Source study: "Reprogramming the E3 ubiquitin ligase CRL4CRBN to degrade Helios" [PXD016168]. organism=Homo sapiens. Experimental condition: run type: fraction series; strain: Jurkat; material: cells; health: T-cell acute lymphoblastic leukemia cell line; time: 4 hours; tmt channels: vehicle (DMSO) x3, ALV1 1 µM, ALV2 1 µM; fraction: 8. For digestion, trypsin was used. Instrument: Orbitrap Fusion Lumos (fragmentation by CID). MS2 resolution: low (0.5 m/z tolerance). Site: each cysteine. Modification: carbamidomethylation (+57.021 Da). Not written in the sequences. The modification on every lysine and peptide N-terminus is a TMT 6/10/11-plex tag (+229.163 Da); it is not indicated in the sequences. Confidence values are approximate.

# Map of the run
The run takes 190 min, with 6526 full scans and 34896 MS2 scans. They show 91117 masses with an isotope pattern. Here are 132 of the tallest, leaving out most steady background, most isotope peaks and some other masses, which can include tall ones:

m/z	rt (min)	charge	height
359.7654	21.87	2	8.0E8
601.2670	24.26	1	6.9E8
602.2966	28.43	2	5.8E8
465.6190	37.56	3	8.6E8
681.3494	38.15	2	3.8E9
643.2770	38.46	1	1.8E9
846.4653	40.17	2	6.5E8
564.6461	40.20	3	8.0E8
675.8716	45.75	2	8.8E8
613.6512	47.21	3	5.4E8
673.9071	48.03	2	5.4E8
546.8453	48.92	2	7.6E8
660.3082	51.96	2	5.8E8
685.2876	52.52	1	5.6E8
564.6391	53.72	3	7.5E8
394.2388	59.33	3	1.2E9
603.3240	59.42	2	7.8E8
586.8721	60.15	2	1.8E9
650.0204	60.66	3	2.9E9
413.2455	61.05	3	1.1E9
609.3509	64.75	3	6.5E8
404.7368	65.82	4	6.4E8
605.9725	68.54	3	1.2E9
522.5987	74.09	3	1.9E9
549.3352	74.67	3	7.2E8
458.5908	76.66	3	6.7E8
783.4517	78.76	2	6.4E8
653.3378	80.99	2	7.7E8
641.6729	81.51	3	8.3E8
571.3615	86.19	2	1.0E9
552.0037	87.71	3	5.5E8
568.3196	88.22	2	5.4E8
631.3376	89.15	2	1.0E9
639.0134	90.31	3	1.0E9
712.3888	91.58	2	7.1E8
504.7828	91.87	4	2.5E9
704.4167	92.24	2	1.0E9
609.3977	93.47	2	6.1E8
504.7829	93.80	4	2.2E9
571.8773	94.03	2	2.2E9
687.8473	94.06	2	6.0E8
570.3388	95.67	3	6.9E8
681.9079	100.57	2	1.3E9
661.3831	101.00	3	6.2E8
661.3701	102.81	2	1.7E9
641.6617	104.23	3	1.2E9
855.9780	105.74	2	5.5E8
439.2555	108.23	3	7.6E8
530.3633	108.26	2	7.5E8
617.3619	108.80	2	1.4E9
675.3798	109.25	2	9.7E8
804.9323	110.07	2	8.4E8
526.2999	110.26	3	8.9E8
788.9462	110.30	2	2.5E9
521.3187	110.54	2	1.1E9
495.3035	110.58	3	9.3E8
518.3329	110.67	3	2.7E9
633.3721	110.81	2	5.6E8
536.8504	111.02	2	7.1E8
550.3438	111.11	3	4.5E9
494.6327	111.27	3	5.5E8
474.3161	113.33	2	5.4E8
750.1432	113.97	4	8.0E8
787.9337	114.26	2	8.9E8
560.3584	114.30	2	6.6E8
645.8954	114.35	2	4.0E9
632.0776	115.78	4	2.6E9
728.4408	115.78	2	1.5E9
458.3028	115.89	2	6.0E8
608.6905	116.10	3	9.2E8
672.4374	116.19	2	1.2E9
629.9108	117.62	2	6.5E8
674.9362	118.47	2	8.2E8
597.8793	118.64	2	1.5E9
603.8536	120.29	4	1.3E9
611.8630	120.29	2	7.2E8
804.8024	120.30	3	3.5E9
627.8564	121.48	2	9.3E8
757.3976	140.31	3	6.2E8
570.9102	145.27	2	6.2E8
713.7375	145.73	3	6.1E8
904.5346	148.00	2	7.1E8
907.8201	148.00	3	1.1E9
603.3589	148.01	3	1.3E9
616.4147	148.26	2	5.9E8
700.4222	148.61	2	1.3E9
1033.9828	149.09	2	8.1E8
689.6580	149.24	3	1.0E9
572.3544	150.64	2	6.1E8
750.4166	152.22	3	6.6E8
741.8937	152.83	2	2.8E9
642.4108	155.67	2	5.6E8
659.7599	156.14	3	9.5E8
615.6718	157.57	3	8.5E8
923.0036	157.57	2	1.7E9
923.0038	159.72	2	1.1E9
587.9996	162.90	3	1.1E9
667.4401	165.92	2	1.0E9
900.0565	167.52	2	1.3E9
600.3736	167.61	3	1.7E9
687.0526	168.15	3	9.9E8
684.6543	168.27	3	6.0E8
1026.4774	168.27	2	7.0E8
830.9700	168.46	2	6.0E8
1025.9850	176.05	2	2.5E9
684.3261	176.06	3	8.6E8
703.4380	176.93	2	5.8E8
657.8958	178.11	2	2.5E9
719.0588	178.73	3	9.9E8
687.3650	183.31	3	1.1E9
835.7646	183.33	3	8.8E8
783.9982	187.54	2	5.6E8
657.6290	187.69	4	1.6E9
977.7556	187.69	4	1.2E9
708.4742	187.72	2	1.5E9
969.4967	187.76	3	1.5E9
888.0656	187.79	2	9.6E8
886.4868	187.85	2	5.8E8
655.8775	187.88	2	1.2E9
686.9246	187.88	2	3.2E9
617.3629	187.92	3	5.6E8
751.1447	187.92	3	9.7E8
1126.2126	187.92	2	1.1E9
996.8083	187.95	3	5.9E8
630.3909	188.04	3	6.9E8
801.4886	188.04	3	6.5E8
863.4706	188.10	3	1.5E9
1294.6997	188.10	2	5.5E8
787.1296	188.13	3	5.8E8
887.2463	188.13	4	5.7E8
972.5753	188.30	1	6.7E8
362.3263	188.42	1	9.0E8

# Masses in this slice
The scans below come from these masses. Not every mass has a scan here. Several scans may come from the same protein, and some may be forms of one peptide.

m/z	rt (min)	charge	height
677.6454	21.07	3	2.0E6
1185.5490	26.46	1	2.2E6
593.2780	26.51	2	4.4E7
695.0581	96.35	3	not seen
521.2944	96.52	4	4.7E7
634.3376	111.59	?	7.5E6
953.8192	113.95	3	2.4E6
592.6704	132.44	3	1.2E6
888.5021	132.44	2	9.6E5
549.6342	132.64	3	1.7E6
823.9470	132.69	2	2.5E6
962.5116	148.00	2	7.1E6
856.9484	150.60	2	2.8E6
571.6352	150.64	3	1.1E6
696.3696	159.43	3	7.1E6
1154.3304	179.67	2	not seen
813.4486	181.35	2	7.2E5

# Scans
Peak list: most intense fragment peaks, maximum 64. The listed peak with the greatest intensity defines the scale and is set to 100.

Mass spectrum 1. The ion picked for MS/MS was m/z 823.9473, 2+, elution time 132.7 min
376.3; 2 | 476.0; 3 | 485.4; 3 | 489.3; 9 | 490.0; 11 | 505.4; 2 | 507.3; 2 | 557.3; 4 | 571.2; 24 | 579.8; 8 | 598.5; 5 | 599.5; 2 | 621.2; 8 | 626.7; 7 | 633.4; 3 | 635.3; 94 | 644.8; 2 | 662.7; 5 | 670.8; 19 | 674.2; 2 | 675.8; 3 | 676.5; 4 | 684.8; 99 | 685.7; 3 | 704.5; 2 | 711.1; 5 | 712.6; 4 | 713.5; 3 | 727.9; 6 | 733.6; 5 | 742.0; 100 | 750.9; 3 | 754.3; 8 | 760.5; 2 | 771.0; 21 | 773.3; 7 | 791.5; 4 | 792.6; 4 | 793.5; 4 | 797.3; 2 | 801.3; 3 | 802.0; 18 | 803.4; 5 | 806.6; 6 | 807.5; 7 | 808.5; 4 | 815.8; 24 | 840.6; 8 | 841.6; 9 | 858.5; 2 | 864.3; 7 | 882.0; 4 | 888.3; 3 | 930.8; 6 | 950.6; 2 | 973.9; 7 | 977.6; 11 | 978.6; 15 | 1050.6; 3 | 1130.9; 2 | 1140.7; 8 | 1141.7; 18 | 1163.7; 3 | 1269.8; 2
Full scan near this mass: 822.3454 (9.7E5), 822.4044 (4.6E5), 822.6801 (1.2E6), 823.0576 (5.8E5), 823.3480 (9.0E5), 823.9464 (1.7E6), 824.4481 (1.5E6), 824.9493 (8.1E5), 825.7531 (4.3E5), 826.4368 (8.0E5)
Sequence: AALLNQHYQVNF [confident]
Peak labels: y4 at 507.3; y6 at 807.5; b3 at 485.4; b4 at 598.5; b5 at 712.6; b6 at 840.6; b7 at 977.6; b8 at 1140.7; b9++ at 635.3; b10++ at 684.8; y4-H2O at 489.3; precursor-NH3++ at 815.8; b4 isotope at 599.5; y6 isotope at 808.5

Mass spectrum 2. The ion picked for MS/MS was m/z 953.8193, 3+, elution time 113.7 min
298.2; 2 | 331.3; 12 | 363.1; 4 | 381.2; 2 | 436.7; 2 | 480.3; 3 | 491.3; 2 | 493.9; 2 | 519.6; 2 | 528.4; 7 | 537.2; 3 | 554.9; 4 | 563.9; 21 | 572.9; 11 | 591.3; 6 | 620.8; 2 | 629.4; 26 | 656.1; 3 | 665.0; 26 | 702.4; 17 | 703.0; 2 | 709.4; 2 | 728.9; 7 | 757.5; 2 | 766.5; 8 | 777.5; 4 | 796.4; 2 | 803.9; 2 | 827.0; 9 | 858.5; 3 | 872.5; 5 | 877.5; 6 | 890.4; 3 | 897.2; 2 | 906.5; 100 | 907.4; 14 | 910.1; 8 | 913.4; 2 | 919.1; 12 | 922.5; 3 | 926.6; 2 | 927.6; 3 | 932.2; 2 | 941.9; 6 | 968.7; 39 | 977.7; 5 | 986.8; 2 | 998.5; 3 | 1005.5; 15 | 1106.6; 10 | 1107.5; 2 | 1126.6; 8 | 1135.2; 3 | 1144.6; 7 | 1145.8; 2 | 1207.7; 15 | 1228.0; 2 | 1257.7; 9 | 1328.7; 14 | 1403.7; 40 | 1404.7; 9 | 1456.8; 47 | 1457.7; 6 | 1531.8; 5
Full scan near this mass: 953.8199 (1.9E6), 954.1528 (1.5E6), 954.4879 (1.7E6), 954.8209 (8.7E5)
Sequence: TPPPSYNSALAQPVTTVPSMGETER [confident]
Peak labels: y5 at 591.3; y8 at 906.5; y9 at 1005.5; y10 at 1106.6; y11 at 1207.7; y13 at 1403.7; y13++ at 702.4; y14 at 1531.8; y14++ at 766.5; y16++ at 858.5; b1 at 331.3; b5 at 709.4; b6 at 872.5; b9 at 1144.6; b9++ at 572.9; b10 at 1257.7; b10++ at 629.4; b11 at 1328.7; b11++ at 665.0; b12 at 1456.8; b12++ at 728.9; b13++ at 777.5; b14++ at 827.0; b15++ at 877.5; b17++ at 977.7; b20++ at 1135.2; b16-H2O++ at 919.1; b17-H2O++ or b7-H2O at 968.7; b9-H2O or b20-H2O++ at 1126.6; y8 isotope at 907.4; y10 isotope at 1107.5; b9 isotope at 1145.8; y13 isotope at 1404.7; b12 isotope at 1457.7

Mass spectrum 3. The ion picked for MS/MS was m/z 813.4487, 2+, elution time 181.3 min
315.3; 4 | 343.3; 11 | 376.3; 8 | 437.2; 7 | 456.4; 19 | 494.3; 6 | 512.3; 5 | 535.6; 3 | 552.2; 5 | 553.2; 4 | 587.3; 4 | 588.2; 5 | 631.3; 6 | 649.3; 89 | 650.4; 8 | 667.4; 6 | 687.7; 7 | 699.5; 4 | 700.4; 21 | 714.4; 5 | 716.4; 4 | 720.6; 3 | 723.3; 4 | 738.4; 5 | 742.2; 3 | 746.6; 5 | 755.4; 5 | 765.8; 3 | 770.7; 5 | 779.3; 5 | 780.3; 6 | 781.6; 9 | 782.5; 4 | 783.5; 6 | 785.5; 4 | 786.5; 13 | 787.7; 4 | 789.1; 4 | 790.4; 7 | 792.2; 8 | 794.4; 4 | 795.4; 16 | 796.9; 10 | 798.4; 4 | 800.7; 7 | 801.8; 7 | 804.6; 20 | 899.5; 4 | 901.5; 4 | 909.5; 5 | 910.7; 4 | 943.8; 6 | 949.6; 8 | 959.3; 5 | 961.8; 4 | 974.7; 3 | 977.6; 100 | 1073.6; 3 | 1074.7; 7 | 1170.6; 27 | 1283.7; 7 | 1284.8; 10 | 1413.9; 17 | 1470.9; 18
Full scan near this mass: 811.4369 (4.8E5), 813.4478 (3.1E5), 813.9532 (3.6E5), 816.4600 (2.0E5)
Sequence: unidentified

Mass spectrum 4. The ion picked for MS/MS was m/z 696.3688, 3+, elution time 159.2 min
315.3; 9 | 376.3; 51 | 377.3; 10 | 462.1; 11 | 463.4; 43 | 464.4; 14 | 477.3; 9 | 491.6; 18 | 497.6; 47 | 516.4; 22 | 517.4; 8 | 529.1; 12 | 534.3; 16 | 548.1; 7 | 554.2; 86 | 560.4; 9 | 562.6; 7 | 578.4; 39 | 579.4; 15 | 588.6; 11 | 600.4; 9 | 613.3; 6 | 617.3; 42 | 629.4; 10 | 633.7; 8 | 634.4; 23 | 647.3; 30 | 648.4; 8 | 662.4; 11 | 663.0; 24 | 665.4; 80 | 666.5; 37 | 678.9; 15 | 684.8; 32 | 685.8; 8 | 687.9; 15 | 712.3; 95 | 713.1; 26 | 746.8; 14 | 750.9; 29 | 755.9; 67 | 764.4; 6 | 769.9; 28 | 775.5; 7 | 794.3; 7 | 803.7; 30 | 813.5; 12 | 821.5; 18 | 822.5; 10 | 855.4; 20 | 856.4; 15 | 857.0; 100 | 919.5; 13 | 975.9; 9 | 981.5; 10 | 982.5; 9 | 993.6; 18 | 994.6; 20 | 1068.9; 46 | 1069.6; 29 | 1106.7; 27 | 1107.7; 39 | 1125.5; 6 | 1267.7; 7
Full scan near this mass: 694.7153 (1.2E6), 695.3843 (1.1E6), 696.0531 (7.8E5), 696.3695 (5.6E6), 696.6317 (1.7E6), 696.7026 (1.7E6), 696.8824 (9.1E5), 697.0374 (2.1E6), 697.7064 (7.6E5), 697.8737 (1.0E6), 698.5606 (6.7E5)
Sequence: ILDGM[Oxidation]FAICGVSDSK [confident]
Peak labels: y1 at 376.3; y2 at 463.4; y3 at 578.4; y4 at 665.4; y5 at 764.4; y6 at 821.5; y7 at 981.5; y7++ at 491.6; y8++ at 548.1; b5 at 775.5; b7 at 993.6; b7++ at 497.6; b8 at 1106.7; b8++ at 554.2; b9++ at 633.7; b10++ at 662.4; b11++ at 712.3; b12++ at 755.9; y3-H2O at 560.4; a1 at 315.3; a4 at 600.4; y1 isotope at 377.3; y2 isotope at 464.4; y3 isotope at 579.4; y4 isotope at 666.5; y6 isotope at 822.5

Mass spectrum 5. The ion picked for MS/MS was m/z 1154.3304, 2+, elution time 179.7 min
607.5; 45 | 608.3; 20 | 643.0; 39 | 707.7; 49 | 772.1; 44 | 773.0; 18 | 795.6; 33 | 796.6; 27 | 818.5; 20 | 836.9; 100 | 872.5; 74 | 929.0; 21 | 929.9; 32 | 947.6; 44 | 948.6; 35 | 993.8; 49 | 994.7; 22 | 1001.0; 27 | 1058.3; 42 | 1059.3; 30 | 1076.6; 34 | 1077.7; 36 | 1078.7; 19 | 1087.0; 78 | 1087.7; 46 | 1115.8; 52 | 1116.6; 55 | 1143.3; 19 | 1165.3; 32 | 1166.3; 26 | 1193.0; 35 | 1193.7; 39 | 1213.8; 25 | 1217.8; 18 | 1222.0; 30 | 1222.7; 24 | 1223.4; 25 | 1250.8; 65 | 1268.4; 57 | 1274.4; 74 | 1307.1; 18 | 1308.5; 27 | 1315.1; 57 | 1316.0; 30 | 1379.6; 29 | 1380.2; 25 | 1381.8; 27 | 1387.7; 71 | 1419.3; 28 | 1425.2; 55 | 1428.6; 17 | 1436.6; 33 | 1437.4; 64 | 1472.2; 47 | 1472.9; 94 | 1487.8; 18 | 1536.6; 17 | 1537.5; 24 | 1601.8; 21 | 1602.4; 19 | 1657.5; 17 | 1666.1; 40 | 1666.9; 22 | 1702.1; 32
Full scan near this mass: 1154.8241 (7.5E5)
Sequence: unassigned

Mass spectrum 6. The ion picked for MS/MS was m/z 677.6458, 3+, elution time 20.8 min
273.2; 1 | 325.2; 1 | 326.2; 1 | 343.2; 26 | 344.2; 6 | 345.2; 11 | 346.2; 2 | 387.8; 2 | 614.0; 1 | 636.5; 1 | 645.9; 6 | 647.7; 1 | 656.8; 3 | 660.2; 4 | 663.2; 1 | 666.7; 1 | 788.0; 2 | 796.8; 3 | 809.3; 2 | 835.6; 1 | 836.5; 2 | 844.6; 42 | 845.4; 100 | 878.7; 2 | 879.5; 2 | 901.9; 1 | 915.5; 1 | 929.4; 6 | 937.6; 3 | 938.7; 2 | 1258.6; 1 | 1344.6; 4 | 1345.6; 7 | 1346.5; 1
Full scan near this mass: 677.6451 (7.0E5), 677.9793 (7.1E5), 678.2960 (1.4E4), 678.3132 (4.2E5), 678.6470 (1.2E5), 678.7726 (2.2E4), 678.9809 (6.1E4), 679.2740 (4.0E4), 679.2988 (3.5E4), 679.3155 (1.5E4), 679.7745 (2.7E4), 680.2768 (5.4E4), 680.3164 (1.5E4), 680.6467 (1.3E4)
Sequence: N[Deamidated]GSFGGQYSECRDPAR [leaning]
Peak labels: y3 at 343.2; y6++ at 387.8; b1 at 345.2; b7 at 878.7; b7 isotope at 879.5

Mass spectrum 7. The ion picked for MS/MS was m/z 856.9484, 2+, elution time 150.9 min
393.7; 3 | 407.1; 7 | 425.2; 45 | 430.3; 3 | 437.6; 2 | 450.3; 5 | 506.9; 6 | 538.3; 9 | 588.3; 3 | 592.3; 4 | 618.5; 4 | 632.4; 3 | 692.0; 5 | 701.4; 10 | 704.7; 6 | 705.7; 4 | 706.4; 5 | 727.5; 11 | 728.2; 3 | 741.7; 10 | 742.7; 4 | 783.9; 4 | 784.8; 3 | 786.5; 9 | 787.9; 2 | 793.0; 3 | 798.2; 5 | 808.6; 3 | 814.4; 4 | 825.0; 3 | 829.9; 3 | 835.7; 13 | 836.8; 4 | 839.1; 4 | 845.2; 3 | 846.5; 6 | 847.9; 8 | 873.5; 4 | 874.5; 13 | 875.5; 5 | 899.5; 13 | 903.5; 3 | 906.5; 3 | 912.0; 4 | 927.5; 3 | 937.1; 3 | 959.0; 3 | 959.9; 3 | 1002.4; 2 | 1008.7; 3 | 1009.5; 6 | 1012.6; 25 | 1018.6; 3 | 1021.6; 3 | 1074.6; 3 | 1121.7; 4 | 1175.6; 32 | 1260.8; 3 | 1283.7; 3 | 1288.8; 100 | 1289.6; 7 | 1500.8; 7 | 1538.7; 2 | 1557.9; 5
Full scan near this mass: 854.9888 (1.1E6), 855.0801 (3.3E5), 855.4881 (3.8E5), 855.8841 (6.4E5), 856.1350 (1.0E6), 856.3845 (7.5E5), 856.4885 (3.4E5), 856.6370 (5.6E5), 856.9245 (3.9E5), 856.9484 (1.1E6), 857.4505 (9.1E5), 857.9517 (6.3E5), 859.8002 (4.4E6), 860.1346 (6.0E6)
Sequence: EAPCVLIYIPDGH [confident]
Peak labels: y4 at 425.2; y5 at 538.3; y6 at 701.4; y7 at 814.4; y8 at 927.5; y11 at 1283.7; b2 at 430.3; b5 at 786.5; b6 at 899.5; b7 at 1012.6; b8 at 1175.6; b9 at 1288.8; b11 at 1500.8; b12 at 1557.9; y4-H2O at 407.1; y9-H2O at 1008.7; precursor-H2O++ at 847.9; b9 isotope at 1289.6

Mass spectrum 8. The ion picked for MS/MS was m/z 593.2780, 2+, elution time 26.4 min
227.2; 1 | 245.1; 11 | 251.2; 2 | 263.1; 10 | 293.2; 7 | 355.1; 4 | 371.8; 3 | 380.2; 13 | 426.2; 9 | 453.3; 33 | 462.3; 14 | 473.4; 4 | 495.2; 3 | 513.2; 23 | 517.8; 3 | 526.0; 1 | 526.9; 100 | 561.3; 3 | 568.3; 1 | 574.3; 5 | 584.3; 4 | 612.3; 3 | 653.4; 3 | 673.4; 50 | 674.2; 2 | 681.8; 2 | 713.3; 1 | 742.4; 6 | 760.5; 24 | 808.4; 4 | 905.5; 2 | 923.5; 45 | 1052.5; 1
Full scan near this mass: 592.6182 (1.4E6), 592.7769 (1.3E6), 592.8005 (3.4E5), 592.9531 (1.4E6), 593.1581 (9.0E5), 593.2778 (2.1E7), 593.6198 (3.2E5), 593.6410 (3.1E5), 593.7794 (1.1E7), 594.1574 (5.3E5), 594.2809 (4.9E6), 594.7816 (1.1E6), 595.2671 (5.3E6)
Sequence: GDATVSYED [confident]
Peak labels: y2 at 263.1; y3 at 426.2; y4 at 513.2; y5 at 612.3; y6 at 713.3; b3 at 473.4; b4 at 574.3; b5 at 673.4; b6 at 760.5; b7 at 923.5; b8 at 1052.5; y2-H2O at 245.1; y4-H2O at 495.2; b6-H2O at 742.4; b7-H2O at 905.5; precursor-H2O++ at 584.3

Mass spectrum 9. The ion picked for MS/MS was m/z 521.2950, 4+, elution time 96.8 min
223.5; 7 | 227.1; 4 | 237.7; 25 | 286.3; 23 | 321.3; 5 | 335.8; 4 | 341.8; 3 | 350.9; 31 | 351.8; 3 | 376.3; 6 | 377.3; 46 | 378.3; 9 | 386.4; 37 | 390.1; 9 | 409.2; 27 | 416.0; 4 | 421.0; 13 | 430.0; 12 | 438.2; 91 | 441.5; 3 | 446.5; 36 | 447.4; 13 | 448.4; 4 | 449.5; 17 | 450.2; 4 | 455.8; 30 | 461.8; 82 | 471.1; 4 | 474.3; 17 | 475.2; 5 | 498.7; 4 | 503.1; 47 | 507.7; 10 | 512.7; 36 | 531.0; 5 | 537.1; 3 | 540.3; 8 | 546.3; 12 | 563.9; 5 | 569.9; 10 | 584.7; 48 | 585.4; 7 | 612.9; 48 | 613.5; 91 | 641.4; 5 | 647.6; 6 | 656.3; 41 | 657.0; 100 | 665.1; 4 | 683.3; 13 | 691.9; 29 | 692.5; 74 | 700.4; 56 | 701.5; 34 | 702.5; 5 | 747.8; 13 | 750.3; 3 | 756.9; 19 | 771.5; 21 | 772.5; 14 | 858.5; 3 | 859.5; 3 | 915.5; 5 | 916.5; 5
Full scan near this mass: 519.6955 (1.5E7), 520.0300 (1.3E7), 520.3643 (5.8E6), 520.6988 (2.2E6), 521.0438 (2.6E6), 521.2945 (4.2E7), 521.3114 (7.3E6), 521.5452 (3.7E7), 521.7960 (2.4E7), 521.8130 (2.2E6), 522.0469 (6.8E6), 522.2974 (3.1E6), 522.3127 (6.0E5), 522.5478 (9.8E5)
Sequence: FPPEASGYLHIGHAK [confident]
Peak labels: y1 at 376.3; y2 at 447.4; y4 at 641.4; y4++ at 321.3; y7++ at 503.1; y8++ at 584.7; y8+++ at 390.1; y9++ at 612.9; y9+++ at 409.2; y10++ at 656.3; y10+++ at 438.2; y11++ at 691.9; y11+++ at 461.8; y12++ at 756.9; b1 at 377.3; b2 at 474.3; b2++ at 237.7; b3++ at 286.3; b4 at 700.4; b5 at 771.5; b6 at 858.5; b6++ at 430.0; b7 at 915.5; b10++ at 665.1; b13+++ at 546.3; b7-H2O++ at 449.5; y6++ or a2 at 446.5; b8++ or b13-H2O+++ at 540.3; b1 isotope at 378.3; y2 isotope at 448.4; b2 isotope at 475.2; b4 isotope at 701.5

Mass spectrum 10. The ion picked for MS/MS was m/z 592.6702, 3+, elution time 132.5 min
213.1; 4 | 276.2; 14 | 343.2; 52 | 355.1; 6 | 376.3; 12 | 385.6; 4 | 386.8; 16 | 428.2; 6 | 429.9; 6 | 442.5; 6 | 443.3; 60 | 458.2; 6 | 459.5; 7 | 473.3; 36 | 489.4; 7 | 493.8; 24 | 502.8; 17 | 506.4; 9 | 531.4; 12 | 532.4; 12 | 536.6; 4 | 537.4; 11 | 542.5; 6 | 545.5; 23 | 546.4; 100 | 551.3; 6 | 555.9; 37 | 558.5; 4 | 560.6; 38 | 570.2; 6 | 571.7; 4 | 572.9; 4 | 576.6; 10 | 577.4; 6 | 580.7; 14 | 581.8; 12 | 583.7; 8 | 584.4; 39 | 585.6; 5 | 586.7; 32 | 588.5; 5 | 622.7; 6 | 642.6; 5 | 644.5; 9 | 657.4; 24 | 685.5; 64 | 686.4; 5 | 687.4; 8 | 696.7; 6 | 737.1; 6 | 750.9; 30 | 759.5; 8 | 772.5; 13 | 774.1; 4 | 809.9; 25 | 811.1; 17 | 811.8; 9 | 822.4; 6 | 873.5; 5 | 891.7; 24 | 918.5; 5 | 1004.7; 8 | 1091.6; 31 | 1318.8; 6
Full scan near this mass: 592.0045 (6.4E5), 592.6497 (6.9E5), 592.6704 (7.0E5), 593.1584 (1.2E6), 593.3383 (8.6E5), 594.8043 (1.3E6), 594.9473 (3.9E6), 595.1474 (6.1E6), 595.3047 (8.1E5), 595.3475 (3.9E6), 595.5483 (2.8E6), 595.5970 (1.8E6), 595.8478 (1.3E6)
Sequence: LTSWSSLSPDPK [confident]
Peak labels: y1 at 376.3; y2 at 473.3; y3 at 588.5; y4 at 685.5; y5 at 772.5; y5++ at 386.8; y6++ at 443.3; b3 at 531.4; b6 at 891.7; b7 at 1004.7; b7++ at 502.8; b8 at 1091.6; b8++ at 546.4; b6-H2O at 873.5; b7-H2O++ at 493.8; b8-H2O++ at 537.4; b1 or y4++ at 343.2; precursor-H2O+++ at 586.7; y4 isotope at 686.4

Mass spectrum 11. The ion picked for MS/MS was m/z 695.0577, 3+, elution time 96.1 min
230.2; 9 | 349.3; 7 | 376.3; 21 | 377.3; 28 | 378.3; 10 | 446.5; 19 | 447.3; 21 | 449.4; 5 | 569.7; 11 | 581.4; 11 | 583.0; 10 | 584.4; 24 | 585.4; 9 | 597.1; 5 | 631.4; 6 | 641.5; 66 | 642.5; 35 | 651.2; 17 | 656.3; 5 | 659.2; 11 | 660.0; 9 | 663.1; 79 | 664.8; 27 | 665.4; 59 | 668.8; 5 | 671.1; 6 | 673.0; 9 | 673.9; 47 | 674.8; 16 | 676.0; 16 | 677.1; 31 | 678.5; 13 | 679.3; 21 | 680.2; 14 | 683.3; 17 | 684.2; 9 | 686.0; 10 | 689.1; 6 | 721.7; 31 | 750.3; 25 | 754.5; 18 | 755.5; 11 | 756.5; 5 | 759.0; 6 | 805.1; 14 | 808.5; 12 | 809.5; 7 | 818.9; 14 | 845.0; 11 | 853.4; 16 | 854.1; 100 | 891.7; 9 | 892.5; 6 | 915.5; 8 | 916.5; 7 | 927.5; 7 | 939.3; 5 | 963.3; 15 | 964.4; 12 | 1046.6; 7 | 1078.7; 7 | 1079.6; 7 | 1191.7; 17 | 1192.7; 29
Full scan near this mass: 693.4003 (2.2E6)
Sequence: FPPEASGYLHIGHAK with an M+1 precursor [confident]
Peak labels: y1 at 376.3; y2 at 447.3; y3 at 584.4; y4 at 641.5; y5 at 754.5; y6 at 891.7; y6++ at 446.5; y13++ at 805.1; y14++ at 853.4; b1 at 377.3; b7 at 915.5; b8 at 1078.7; b9 at 1191.7; b10++ at 664.8; b11++ at 721.7; b12++ at 750.3; b13++ at 818.9; b14++ at 854.1; b7-H2O++ at 449.4; a1 at 349.3; b14+++ or y14+++ at 569.7; precursor-H2O+++ at 689.1; b1 isotope at 378.3; y3 isotope at 585.4; y4 isotope at 642.5; y5 isotope at 755.5

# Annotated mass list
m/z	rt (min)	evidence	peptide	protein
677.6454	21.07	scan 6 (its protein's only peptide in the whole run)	N[Deamidated]GSFGGQYSECRDPAR (uncertain)	AKAP8, if the peptide is right (rests on one peptide)
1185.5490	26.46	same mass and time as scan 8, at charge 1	GDATVSYED	EWSR1
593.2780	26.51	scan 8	GDATVSYED	EWSR1
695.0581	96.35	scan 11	FPPEASGYLHIGHAK with an M+1 precursor	EPRS1
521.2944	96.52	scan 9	FPPEASGYLHIGHAK	EPRS1
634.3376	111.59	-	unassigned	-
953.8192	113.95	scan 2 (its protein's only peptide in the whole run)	TPPPSYNSALAQPVTTVPSMGETER	UVRAG (rests on one peptide)
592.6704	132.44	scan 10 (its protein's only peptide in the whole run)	LTSWSSLSPDPK	XYLT2 (rests on one peptide)
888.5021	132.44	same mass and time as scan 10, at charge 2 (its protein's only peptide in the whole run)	LTSWSSLSPDPK	XYLT2 (rests on one peptide)
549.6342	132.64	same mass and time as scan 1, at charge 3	AALLNQHYQVNF	EPRS1
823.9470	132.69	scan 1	AALLNQHYQVNF	EPRS1
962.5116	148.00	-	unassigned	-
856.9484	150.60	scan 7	EAPCVLIYIPDGH	EPRS1
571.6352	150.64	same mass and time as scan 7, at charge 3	EAPCVLIYIPDGH	EPRS1
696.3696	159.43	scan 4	ILDGM[Oxidation]FAICGVSDSK	HARS1
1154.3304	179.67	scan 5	unassigned	-
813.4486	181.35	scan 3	unassigned	-

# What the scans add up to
- Scans 1, 7, 9 and 11: 3 peptides of Bifunctional glutamate/proline--tRNA ligase (EPRS1, P07814). These scans cover residues 202-228 and 694-706 of its 1512 residues.